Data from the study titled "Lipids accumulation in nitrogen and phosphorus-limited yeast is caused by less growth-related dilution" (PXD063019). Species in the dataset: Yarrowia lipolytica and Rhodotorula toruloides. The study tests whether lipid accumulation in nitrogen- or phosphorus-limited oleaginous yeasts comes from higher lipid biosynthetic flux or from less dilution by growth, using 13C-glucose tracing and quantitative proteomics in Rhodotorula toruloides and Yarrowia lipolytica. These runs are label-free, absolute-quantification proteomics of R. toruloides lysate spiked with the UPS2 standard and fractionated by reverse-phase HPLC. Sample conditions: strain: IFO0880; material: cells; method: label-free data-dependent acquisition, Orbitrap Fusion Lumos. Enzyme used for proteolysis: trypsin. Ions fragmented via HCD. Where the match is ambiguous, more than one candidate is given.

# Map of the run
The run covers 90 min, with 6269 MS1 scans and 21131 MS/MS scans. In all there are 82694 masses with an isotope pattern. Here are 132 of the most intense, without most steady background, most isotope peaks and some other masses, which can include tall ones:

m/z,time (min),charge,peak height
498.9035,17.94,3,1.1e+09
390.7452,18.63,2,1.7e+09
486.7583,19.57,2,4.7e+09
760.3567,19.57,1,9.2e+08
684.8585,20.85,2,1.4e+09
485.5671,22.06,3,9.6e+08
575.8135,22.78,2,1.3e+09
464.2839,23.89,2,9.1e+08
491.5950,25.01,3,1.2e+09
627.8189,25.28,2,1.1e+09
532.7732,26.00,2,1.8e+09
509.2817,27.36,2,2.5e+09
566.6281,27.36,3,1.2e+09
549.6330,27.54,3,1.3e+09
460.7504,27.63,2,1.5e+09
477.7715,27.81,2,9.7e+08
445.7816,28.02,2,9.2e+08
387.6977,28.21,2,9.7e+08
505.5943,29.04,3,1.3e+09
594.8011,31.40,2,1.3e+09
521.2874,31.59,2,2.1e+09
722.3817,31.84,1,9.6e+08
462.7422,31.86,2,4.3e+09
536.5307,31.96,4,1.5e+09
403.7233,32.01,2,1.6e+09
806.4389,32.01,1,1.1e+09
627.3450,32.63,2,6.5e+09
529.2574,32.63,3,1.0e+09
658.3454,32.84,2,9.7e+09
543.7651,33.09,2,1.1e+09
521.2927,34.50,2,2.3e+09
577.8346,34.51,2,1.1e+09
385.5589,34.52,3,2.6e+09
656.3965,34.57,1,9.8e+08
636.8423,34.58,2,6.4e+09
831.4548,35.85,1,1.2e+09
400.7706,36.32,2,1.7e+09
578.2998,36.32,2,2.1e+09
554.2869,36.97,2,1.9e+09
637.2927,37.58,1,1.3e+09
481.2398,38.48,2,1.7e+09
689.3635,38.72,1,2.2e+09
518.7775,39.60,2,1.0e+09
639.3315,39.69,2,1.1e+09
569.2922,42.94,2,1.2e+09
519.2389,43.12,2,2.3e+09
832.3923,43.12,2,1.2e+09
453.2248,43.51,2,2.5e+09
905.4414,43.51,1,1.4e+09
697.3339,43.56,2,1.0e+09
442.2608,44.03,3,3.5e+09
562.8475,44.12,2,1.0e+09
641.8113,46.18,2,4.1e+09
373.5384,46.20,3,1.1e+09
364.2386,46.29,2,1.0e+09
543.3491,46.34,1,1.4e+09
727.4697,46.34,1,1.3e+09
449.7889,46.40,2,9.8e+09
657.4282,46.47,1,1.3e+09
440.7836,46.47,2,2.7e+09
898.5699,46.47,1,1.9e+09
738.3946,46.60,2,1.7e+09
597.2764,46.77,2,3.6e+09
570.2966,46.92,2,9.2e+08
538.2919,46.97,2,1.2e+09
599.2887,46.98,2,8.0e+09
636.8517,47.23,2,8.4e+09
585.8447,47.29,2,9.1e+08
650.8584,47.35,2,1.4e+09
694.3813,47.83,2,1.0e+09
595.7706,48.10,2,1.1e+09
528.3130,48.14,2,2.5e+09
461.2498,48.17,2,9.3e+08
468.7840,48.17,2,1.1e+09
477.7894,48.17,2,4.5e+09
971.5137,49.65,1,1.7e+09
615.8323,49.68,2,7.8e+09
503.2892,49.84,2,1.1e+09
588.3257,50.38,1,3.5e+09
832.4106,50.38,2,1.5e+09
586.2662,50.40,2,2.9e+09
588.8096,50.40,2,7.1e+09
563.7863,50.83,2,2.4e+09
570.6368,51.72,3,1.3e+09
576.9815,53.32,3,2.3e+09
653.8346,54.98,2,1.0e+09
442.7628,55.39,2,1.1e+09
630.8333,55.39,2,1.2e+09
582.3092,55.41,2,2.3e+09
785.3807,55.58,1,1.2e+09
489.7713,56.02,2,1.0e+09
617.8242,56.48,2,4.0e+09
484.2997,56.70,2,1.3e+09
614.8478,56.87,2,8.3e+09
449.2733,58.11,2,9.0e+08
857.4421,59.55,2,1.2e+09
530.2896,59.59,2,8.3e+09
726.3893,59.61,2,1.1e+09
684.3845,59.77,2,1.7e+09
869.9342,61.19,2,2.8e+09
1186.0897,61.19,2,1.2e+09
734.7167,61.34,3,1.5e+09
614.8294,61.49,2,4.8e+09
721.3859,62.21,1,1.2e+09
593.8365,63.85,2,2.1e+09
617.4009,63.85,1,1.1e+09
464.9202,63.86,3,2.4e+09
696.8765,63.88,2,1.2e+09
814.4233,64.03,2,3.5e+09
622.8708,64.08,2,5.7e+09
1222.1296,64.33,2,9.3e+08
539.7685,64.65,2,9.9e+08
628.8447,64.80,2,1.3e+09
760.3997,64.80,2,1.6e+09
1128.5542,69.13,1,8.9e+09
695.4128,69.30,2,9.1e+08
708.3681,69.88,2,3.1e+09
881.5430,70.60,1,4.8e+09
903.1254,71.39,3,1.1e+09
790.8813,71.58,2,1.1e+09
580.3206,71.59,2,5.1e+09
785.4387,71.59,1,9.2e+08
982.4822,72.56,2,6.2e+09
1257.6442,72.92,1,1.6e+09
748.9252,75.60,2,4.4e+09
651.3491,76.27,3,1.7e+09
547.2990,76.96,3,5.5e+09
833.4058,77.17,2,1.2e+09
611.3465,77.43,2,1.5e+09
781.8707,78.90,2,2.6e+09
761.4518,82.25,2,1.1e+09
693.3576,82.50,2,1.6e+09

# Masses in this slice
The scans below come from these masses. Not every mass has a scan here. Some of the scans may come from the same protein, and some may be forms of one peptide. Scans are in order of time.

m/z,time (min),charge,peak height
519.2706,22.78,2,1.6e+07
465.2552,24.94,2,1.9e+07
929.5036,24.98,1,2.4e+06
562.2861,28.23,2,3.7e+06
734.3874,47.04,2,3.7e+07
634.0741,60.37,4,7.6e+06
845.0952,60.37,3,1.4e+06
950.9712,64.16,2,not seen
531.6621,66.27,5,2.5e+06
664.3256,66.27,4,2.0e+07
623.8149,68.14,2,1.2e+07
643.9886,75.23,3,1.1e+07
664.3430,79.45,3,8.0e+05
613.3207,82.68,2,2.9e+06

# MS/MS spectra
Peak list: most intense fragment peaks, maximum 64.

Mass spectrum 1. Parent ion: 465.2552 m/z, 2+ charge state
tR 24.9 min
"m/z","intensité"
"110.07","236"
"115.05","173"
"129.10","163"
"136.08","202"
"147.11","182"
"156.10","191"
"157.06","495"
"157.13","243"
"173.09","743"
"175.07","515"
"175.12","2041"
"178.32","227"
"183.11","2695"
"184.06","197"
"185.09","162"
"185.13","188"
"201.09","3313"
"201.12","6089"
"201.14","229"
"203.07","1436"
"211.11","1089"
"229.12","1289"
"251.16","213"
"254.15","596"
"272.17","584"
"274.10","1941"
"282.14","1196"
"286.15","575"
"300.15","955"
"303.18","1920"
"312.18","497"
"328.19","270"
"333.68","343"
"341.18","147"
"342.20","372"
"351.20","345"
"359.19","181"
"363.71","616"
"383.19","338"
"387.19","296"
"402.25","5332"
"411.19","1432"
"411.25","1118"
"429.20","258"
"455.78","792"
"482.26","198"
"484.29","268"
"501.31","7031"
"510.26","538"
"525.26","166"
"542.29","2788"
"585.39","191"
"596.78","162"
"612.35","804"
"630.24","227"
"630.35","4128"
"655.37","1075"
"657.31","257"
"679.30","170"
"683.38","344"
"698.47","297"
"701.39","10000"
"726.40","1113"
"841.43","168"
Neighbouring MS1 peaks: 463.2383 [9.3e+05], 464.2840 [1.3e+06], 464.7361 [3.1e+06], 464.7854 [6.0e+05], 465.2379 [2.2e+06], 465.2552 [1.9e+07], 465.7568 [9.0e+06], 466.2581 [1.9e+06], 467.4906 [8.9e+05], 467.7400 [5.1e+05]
Matched peaks: 175.12 = y1 +R; 303.18 = y2 +Q; 402.25 = y3 +V; 501.31 = y4 +V; 251.16 = y4++; 630.35 = y5 +E; 701.39 = y6 +A; 351.20 = y6++; 229.12 = b2 +EV; 300.15 = b3 +A; 429.20 = b4 +E; 286.15 = y2-NH3; 484.29 = y4-NH3; 612.35 = y5-H2O; 683.38 = y6-H2O; 342.20 = y6-H2O++; 211.11 = b2-H2O; 282.14 = b3-H2O; 411.19 = b4-H2O; 510.26 = b5-H2O; 201.12 = a2; 173.09 = internal-AE-CO; 201.09 = internal-AE
Rank 1: EVAEVVQR
Estimated probability: 0.99
Protein: BY PROTMAP: gi|472582279|gb|EMS19971.1| 8-amino-7-oxononanoate synthase [Rhodosporidium toruloides NP11] gi|647400184|emb|CDR45444.1| RHTO0S11e00276g1_1 [Rhodosporidium toruloides] (FGENESH: predicted gene_3.8, A0A0K3CES2)

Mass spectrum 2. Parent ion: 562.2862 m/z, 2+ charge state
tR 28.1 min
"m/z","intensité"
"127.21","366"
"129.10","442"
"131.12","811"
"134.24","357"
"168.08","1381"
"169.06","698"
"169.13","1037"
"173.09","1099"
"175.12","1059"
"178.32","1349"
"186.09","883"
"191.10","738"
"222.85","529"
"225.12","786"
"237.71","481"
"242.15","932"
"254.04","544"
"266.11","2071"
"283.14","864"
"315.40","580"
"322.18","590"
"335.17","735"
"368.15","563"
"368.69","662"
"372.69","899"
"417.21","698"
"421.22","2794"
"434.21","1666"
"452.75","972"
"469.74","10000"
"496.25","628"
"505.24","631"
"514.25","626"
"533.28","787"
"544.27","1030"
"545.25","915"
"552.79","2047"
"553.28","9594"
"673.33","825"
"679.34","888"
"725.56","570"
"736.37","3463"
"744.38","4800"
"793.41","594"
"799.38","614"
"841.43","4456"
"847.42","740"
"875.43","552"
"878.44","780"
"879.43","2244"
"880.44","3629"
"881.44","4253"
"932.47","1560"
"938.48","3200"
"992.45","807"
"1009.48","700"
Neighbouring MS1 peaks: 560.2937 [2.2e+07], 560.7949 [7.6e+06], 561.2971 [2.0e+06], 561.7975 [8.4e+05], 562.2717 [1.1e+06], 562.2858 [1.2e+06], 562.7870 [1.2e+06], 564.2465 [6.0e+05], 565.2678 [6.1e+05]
Matched peaks: 175.12 = y1 +R; 434.21 = y4 +GMA; 533.28 = y5 +V; 744.38 = y7 +PN; 372.69 = y7++; 841.43 = y8 +P; 421.22 = y8++; 938.48 = y9 +P; 469.74 = y9++; 186.09 = b2 +QG; 283.14 = b3 +P; 168.08 = b2-H2O; 169.06 = b2-NH3; 266.11 = b3-NH3; 673.33 = b7-NH3; 553.28 = precursor-H2O++
Rank 1: QGPPPNVGMAR
Estimated probability: 0.99
Protein: BY PROTMAP: gi|647402411|emb|CDR48665.1| RHTO0S19e01970g1_1 [Rhodosporidium toruloides] (FGENESH: predicted gene_13.231, A0A0K3CQ03)

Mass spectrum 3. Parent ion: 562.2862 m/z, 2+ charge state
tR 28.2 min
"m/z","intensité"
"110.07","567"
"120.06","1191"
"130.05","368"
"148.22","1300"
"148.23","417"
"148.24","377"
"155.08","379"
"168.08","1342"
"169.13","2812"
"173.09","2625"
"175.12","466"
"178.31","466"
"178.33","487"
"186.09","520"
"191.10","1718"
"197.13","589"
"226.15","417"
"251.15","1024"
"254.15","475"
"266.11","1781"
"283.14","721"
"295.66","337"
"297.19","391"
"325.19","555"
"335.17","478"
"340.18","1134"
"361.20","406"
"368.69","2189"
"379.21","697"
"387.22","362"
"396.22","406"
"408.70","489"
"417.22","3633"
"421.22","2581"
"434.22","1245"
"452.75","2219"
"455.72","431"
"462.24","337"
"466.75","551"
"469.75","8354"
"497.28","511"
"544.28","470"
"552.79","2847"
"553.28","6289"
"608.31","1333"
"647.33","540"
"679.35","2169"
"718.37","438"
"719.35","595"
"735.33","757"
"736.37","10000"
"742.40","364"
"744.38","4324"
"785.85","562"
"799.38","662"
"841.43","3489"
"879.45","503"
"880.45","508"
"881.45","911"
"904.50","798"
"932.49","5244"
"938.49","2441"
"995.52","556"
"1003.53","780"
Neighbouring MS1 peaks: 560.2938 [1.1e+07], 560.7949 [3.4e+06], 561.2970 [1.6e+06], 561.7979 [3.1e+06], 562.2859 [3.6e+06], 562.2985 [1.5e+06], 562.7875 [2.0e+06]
Same precursor as scan 2 and at about the same time. Shared peaks include scan 2's b3, y1, y4, y7, y8, y8++, y9 and y9++.
Matched peaks: 175.12 = y1 +R; 434.22 = y4 +GMA; 647.33 = y6 +NV; 744.38 = y7 +P; 841.43 = y8 +P; 421.22 = y8++; 938.49 = y9 +P; 469.75 = y9++; 186.09 = b2 +QG; 283.14 = b3 +P; 168.08 = b2-H2O; 266.11 = b3-NH3; 553.28 = precursor-H2O++
Rank 1: QGPPPNVGMAR
Estimated probability: 0.99
Protein: BY PROTMAP: gi|647402411|emb|CDR48665.1| RHTO0S19e01970g1_1 [Rhodosporidium toruloides] (FGENESH: predicted gene_13.231, A0A0K3CQ03)

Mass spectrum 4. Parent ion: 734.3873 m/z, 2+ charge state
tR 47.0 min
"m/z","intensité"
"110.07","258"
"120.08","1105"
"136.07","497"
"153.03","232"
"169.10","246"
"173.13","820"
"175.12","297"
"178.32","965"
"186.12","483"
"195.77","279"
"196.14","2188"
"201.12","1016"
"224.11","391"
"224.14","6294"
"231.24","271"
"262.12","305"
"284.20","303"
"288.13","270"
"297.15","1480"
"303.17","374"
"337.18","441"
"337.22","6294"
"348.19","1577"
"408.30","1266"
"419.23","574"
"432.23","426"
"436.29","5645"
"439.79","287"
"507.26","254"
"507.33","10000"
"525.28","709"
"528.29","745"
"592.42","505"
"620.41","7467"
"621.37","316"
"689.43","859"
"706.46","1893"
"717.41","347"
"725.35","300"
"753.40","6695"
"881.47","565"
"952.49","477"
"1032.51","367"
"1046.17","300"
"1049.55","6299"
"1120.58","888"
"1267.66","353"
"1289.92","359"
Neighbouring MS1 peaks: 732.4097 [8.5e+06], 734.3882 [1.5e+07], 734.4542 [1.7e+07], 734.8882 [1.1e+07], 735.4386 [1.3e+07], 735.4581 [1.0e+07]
Matched peaks: 175.12 = y1 +R; 528.29 = y5; 753.40 = y8 +PGA; 881.47 = y9 +Q; 952.49 = y10 +A; 1049.55 = y11 +P; 525.28 = y11++; 1120.58 = y12 +A; 1267.66 = y13 +F; 201.12 = b2 +SL; 348.19 = b3 +F; 419.23 = b4 +A; 1032.51 = y11-NH3; 173.13 = a2; 297.15 = internal-PAQ; 120.08 = immonium F
Rank 1: SLFAPAQPGAPAGQR
Estimated probability: 0.99
Protein: BY PROTMAP: gi|472583469|gb|EMS21102.1| pyruvate dehydrogenase kinase, putative [Rhodosporidium toruloides NP11] gi|647396828|emb|CDR39417.1| RHTO0S04e04940g1_1 [Rhodosporidium toruloides] (FGENESH: predicted gene_9.154, A0A0K3CJW6)

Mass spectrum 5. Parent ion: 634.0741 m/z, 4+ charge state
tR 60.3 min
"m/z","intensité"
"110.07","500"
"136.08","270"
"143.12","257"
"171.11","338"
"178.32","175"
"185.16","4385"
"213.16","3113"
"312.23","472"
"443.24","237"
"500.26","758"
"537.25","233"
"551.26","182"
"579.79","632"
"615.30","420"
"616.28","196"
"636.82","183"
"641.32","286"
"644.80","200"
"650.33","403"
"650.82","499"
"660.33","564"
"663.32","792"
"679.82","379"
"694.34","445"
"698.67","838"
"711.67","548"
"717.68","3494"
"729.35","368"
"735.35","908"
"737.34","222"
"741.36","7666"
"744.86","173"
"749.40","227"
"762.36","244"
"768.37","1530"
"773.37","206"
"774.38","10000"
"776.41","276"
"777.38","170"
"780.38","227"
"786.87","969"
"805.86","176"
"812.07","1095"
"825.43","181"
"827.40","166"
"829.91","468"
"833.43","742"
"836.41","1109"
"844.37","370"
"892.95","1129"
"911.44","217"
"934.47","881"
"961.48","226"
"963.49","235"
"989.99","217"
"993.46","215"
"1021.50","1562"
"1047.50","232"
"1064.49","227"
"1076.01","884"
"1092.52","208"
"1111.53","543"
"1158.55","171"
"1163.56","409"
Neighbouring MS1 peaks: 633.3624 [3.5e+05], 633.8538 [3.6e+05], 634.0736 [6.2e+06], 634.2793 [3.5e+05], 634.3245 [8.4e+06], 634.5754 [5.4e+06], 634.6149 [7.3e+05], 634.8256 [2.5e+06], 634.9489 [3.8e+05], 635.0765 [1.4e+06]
Matched peaks: 443.24 = y4; 500.26 = y5 +G; 663.32 = y6 +Y; 776.41 = y7 +L; 833.43 = y8 +G; 934.47 = y9 +T; 1021.50 = y10 +S; 579.79 = y11++ +H; 615.30 = y12++ +A; 679.82 = y13++ +E; 737.34 = y14++ +D; 786.87 = y15++ +V; 836.41 = y16++ +V; 892.95 = y17++ +L; 961.48 = y18++ +H; 641.32 = y18+++; 989.99 = y19++ +G; 660.33 = y19+++; 1047.50 = y20++ +N[Deamidated]; 698.67 = y20+++; 1076.01 = y21++ +G; 717.68 = y21+++; 1111.53 = y22++ +A; 741.36 = y22+++; 774.38 = y23+++ +V; 812.07 = y24+++ +L; 213.16 = b2 +VL; 312.23 = b3 +V; 749.40 = b8; 827.40 = y16-H2O++; 185.16 = a2; 143.12 = internal-VA-CO; 171.11 = internal-VA; 110.07 = immonium H; 136.08 = immonium Y
Rank 1: VLVAGN[Deamidated]GHLVVDEAHSTGLYGPNGR
Estimated probability: 0.98
Protein: BY PROTMAP: gi|472582279|gb|EMS19971.1| 8-amino-7-oxononanoate synthase [Rhodosporidium toruloides NP11] gi|647400184|emb|CDR45444.1| RHTO0S11e00276g1_1 [Rhodosporidium toruloides] (FGENESH: predicted gene_3.8, A0A0K3CES2)

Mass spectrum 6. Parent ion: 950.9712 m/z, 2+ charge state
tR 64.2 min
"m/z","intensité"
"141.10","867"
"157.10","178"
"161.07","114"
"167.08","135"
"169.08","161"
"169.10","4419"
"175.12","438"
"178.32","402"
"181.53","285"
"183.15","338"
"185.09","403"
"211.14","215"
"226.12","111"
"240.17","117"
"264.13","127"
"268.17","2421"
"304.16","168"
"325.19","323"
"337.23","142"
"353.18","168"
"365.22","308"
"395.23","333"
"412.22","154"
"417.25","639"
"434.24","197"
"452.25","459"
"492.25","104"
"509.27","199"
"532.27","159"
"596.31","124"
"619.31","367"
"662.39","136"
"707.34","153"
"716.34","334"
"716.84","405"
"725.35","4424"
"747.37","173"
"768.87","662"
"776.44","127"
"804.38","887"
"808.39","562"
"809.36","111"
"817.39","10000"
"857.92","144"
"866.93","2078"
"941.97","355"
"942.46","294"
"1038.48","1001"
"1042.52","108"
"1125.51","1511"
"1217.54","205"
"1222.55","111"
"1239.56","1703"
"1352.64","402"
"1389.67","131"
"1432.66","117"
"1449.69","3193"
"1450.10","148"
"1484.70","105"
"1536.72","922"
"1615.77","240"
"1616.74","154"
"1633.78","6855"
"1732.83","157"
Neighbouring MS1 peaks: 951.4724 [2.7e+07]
Matched peaks: 175.12 = y1 +R; 304.16 = y2 +E; 417.25 = y3 +L; 532.27 = y4 +D; 619.31 = y5 +S; 747.37 = y6 +Q; 804.38 = y7 +G; 1038.48 = y9 +SF; 1125.51 = y10 +S; 1239.56 = y11 +N; 1352.64 = y12 +L; 1449.69 = y13 +P; 725.35 = y13++; 1536.72 = y14 +S; 768.87 = y14++; 1633.78 = y15 +P; 817.39 = y15++; 1732.83 = y16 +V; 866.93 = y16++; 169.10 = b2 +PA; 268.17 = b3 +V; 365.22 = b4 +P; 452.25 = b5 +S; 662.39 = b7 +PL; 776.44 = b8 +N; 1484.70 = b15; 1432.66 = y13-NH3; 716.34 = y13-H2O++; 716.84 = y13-NH3++; 1615.77 = y15-H2O; 1616.74 = y15-NH3; 808.39 = y15-H2O++; 857.92 = y16-H2O++; 434.24 = b5-H2O; 141.10 = a2; 240.17 = a3; 337.23 = a4; 941.97 = precursor-H2O++; 942.46 = precursor-NH3++; 157.10 = internal-PS-CO; 167.08 = internal-PS-H2O; 183.15 = internal-PL-CO; 185.09 = internal-PS; 211.14 = internal-PL; 325.19 = internal-PLN; 395.23 = internal-PSPL; 412.22 = internal-SPLN; 509.27 = internal-PSPLN
Rank 1: PAVPSPLNSSFGQSDLER
Estimated probability: 0.99
Protein: Putative amino acid transporter (FGENESH: predicted gene_8.428, A0A0K3CJ85)

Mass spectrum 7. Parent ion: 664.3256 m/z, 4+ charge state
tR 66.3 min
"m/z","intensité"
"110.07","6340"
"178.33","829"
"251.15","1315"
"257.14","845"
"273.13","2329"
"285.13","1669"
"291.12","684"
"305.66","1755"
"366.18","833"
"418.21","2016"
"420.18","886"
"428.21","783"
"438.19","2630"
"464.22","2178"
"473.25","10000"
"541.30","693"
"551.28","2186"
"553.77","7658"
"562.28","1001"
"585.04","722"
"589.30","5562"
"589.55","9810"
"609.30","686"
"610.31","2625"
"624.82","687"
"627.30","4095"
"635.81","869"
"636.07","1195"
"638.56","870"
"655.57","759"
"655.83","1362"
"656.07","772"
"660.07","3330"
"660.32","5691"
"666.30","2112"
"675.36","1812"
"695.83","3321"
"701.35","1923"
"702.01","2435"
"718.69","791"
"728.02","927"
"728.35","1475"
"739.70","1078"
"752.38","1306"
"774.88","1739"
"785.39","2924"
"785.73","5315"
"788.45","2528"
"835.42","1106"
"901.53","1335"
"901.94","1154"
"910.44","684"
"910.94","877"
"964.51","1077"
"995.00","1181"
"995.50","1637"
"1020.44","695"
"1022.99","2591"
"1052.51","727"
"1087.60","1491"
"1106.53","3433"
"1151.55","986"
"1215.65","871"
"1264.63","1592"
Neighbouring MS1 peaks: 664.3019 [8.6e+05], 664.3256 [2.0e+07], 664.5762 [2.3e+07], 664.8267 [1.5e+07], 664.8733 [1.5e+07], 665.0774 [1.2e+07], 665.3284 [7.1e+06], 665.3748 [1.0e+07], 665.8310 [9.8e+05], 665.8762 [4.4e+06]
Matched peaks: 473.25 = y4; 610.31 = y5 +H; 305.66 = y5++; 835.42 = y7 +PQ; 418.21 = y7++; 1106.53 = y10 +PSS; 553.77 = y10++; 627.30 = y11++ +F; 695.83 = y12++ +H; 464.22 = y12+++; 752.38 = y13++ +L; 995.00 = y18++; 1052.51 = y19++ +D; 702.01 = y19+++; 739.70 = y20+++ +L; 785.39 = y21+++ +H; 589.30 = y21++++; 635.81 = y22++++ +W; 438.19 = b3 +NWH; 666.30 = b5 +LD; 1151.55 = b10; 1264.63 = b11 +L; 701.35 = b12++ +H; 774.88 = b13++ +F; 910.44 = b16++ +PSS; 1022.99 = b18++ +PQ; 728.02 = b19+++ +H; 420.18 = b3-H2O; 273.13 = a2; 660.07 = precursor-NH3++++; 251.15 = internal-HL; 257.14 = internal-HF-CO; 285.13 = internal-HF; 366.18 = internal-HLD; 110.07 = immonium H; 589.55 = y21++++ 13C; 636.07 = y22++++ 13C; 660.32 = precursor-NH3++++ 13C; 728.35 = b19+++ 13C; 785.73 = y21+++ 13C; 910.94 = b16++ 13C; 995.50 = y18++ 13C
Rank 1: NWHLDPSTSLLHFPSSPQHPSNR
Estimated probability: 0.99
Protein: Proteasome 26S subunit (FGENESH: predicted gene_5.108, A0A0K3CDM6)
Likely also present: LGAGEILLNSVDK [z=2] - 428.21 = b5; 541.30 = b6; 562.28 = y5; 675.36 = y6; 788.45 = y7; 1087.60 = y10

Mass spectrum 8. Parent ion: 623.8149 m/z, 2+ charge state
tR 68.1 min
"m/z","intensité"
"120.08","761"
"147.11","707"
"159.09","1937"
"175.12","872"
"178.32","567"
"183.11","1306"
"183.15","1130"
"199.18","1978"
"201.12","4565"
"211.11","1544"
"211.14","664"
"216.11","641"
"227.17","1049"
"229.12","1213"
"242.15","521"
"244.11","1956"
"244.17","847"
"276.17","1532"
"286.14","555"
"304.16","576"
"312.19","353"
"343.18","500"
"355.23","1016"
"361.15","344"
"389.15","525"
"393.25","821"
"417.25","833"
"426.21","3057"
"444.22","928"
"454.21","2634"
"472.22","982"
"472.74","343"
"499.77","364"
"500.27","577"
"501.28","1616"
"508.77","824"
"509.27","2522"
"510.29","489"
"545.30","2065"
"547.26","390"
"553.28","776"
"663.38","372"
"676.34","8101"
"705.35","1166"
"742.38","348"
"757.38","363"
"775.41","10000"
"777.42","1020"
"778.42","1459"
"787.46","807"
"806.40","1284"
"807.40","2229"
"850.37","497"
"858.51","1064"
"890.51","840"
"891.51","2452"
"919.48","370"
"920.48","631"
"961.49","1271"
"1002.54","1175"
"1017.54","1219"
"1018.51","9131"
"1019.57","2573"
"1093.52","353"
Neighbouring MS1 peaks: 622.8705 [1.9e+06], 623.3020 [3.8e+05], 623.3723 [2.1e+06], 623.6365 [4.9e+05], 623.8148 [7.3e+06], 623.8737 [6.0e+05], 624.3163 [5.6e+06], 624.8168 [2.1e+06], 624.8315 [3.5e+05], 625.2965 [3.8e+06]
Matched peaks: 175.12 = y1 +R; 304.16 = y2 +E; 417.25 = y3 +L; 545.30 = y4 +Q; 676.34 = y5 +M; 775.41 = y6 +V; 961.49 = y7 +W; 1018.51 = y8 +G; 229.12 = b2 +EV; 286.14 = b3 +G; 472.22 = b4 +W; 472.74 = y7-NH3++; 211.11 = b2-H2O; 454.21 = b4-H2O; 553.28 = b5-H2O; 201.12 = a2; 444.22 = a4; 216.11 = internal-GW-CO; 242.15 = internal-QL; 244.11 = internal-GW; 343.18 = internal-VGW; 159.09 = immonium W
Rank 1: EVGWVMQLER
Estimated probability: 0.99
Protein: Proteasome 26S subunit (FGENESH: predicted gene_5.108, A0A0K3CDM6)
Likely also present: LLQINNGVFVK [z=2] - 147.11 = y1; 227.17 = b2; 355.23 = b3; 393.25 = y3; 663.38 = y6; 777.42 = y7; 890.51 = y8

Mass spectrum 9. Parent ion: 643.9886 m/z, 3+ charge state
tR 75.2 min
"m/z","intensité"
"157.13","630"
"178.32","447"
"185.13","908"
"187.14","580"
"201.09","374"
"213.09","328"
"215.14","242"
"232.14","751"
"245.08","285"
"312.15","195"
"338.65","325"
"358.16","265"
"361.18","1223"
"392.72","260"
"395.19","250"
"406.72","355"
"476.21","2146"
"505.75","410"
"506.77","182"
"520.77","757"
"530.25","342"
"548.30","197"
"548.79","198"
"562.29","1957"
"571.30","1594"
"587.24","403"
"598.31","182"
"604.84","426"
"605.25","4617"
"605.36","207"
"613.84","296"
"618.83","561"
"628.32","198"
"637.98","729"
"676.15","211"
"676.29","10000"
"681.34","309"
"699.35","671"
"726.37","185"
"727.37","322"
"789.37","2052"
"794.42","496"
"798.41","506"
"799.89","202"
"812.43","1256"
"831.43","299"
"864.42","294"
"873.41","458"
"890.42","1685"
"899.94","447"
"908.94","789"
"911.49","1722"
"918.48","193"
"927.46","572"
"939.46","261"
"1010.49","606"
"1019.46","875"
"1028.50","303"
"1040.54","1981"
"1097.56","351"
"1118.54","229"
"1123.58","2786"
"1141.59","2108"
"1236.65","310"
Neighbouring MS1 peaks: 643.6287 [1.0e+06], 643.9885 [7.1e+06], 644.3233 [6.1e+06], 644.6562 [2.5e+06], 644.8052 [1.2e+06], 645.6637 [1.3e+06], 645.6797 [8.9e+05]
Matched peaks: 232.14 = y2 +GR; 361.18 = y3 +E; 476.21 = y4 +D; 605.25 = y5 +E; 676.29 = y6 +A; 338.65 = y6++; 789.37 = y7 +L; 395.19 = y7++; 890.42 = y8 +T; 1019.46 = y9 +E; 1118.54 = y10 +V; 873.41 = y15++; 908.94 = y16++ +A; 185.13 = b2 +IA; 699.35 = b6; 812.43 = b7 +L; 406.72 = b7++; 911.49 = b8 +V; 1040.54 = b9 +E; 520.77 = b9++; 1141.59 = b10 +T; 571.30 = b10++; 587.24 = y5-H2O; 799.89 = y14-H2O++; 864.42 = y15-H2O++; 899.94 = y16-H2O++; 681.34 = b6-H2O; 794.42 = b7-H2O; 1123.58 = b10-H2O; 562.29 = b10-H2O++; 1236.65 = b11-H2O; 618.83 = b11-H2O++; 157.13 = a2; 637.98 = precursor-H2O+++; 187.14 = internal-TL-CO; 201.09 = internal-AE; 215.14 = internal-TL; 245.08 = internal-ED
Rank 1: IAEFHTLVETLAEDEGR
Estimated probability: 0.99
Protein: Proteasome 26S subunit (FGENESH: predicted gene_5.108, A0A0K3CDM6)

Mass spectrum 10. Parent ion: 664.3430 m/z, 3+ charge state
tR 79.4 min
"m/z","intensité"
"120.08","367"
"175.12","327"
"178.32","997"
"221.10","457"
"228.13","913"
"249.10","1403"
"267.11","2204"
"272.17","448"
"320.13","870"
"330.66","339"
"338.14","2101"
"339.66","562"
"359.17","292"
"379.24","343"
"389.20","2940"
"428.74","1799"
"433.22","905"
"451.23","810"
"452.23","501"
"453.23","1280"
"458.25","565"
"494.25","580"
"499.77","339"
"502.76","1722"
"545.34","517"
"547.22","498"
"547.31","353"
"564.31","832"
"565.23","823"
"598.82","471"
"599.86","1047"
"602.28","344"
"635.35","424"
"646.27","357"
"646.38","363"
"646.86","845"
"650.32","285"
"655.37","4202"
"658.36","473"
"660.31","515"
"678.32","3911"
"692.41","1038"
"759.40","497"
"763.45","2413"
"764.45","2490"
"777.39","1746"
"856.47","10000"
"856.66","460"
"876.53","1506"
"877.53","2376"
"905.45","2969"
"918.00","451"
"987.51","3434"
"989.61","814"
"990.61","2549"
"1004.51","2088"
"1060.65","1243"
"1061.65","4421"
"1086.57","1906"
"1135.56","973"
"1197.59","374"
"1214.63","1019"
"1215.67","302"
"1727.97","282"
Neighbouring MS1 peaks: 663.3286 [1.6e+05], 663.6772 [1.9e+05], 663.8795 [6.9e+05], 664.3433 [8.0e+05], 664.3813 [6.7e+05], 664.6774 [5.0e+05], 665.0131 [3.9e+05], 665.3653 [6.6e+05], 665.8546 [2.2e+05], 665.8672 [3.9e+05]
Matched peaks: 175.12 = y1 +R; 272.17 = y2 +P; 458.25 = y3 +W; 658.36 = y5 +SI; 856.47 = y7 +PT; 428.74 = y7++; 987.51 = y8 +M; 494.25 = y8++; 1086.57 = y9 +V; 1214.63 = y10 +Q; 565.23 = b6; 678.32 = b7 +L; 339.66 = b7++; 777.39 = b8 +V; 389.20 = b8++; 905.45 = b9 +Q; 453.23 = b9++; 1004.51 = b10 +V; 502.76 = b10++; 1135.56 = b11 +M; 598.82 = y10-H2O++; 547.22 = b6-H2O; 660.31 = b7-H2O; 330.66 = b7-H2O++; 650.32 = a7; 228.13 = internal-VQ; 359.17 = internal-QVM
Rank 1: HDAPGSLVQVMPTSIWPR
Estimated probability: 0.99
Protein: Putative amino acid transporter (FGENESH: predicted gene_8.428, A0A0K3CJ85)

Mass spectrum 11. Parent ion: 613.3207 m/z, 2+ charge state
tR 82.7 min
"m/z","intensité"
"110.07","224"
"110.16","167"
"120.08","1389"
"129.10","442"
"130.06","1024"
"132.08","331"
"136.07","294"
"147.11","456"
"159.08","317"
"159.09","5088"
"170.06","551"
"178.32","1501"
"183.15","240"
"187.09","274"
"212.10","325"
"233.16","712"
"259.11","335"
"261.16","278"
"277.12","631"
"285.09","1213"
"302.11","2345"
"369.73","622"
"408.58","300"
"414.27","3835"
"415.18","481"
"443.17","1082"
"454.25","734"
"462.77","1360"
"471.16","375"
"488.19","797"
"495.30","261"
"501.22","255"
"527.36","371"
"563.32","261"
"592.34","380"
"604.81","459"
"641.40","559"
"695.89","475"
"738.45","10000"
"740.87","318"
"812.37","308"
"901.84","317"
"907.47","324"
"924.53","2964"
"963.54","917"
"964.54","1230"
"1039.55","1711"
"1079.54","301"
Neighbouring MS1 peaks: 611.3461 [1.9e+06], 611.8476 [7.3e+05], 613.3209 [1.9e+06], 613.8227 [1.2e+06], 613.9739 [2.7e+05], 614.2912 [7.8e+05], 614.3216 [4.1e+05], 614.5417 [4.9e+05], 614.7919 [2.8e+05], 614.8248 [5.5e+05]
Matched peaks: 147.11 = y1 +K; 414.27 = y4 +PGI; 527.36 = y5 +I; 641.40 = y6 +N; 738.45 = y7 +P; 369.73 = y7++; 924.53 = y8 +W; 462.77 = y8++; 1039.55 = y9 +D; 302.11 = b2 +WD; 488.19 = b3 +W; 812.37 = b6 +PNI; 129.10 = y1-H2O; 454.25 = y8-NH3++; 604.81 = precursor-NH3++; 212.10 = internal-PN; 592.34 = internal-PNIPGI; 159.09 = immonium W
Rank 1: WDWPNIPGIK
Estimated probability: 0.99
Protein: FAD/NAD(P)-binding domain-containing protein (AAT19DRAFT_10420, A0A2T0A0N6)

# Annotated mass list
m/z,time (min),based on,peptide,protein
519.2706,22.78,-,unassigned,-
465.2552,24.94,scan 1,EVAEVVQR,BY PROTMAP: gi|472582279|gb|EMS19971.1| 8-amino-7-oxononanoate synthase [Rhodosporidium toruloides NP11] gi|647400184|emb|CDR45444.1| RHTO0S11e00276g1_1 [Rhodosporidium toruloides] (A0A0K3CES2)
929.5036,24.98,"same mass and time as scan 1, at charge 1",EVAEVVQR,BY PROTMAP: gi|472582279|gb|EMS19971.1| 8-amino-7-oxononanoate synthase [Rhodosporidium toruloides NP11] gi|647400184|emb|CDR45444.1| RHTO0S11e00276g1_1 [Rhodosporidium toruloides] (A0A0K3CES2)
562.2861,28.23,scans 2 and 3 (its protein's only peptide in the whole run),QGPPPNVGMAR,BY PROTMAP: gi|647402411|emb|CDR48665.1| RHTO0S19e01970g1_1 [Rhodosporidium toruloides] (A0A0K3CQ03) (rests on one peptide)
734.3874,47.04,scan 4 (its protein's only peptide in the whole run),SLFAPAQPGAPAGQR,"BY PROTMAP: gi|472583469|gb|EMS21102.1| pyruvate dehydrogenase kinase, putative [Rhodosporidium toruloides NP11] gi|647396828|emb|CDR39417.1| RHTO0S04e04940g1_1 [Rhodosporidium toruloides] (A0A0K3CJW6) (rests on one peptide)"
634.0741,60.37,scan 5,VLVAGN[Deamidated]GHLVVDEAHSTGLYGPNGR,BY PROTMAP: gi|472582279|gb|EMS19971.1| 8-amino-7-oxononanoate synthase [Rhodosporidium toruloides NP11] gi|647400184|emb|CDR45444.1| RHTO0S11e00276g1_1 [Rhodosporidium toruloides] (A0A0K3CES2)
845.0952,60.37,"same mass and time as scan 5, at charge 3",VLVAGN[Deamidated]GHLVVDEAHSTGLYGPNGR,BY PROTMAP: gi|472582279|gb|EMS19971.1| 8-amino-7-oxononanoate synthase [Rhodosporidium toruloides NP11] gi|647400184|emb|CDR45444.1| RHTO0S11e00276g1_1 [Rhodosporidium toruloides] (A0A0K3CES2)
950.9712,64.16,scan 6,PAVPSPLNSSFGQSDLER,Putative amino acid transporter (A0A0K3CJ85)
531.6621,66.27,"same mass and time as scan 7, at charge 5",NWHLDPSTSLLHFPSSPQHPSNR,Proteasome 26S subunit (A0A0K3CDM6)
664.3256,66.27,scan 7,NWHLDPSTSLLHFPSSPQHPSNR,Proteasome 26S subunit (A0A0K3CDM6)
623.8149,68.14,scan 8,EVGWVMQLER,Proteasome 26S subunit (A0A0K3CDM6)
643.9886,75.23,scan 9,IAEFHTLVETLAEDEGR,Proteasome 26S subunit (A0A0K3CDM6)
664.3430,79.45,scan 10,HDAPGSLVQVMPTSIWPR,Putative amino acid transporter (A0A0K3CJ85)
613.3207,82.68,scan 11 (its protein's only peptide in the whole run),WDWPNIPGIK,FAD/NAD(P)-binding domain-containing protein (A0A2T0A0N6) (rests on one peptide)

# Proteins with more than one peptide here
- Scans 1 and 5: 2 peptides of BY PROTMAP: gi|472582279|gb|EMS19971.1| 8-amino-7-oxononanoate synthase [Rhodosporidium toruloides NP11] gi|647400184|emb|CDR45444.1| RHTO0S11e00276g1_1 [Rhodosporidium toruloides] (FGENESH: predicted gene_3.8, A0A0K3CES2). These scans cover residues 197-229 of its 444 residues.
- Scans 6 and 10: 2 peptides of Putative amino acid transporter (FGENESH: predicted gene_8.428, A0A0K3CJ85). These scans cover residues 370-387 and 654-671 of its 727 residues.
- Scans 7, 8 and 9: 3 peptides of Proteasome 26S subunit (FGENESH: predicted gene_5.108, A0A0K3CDM6). These scans cover residues 120-136, 145-154 and 233-255 of its 294 residues.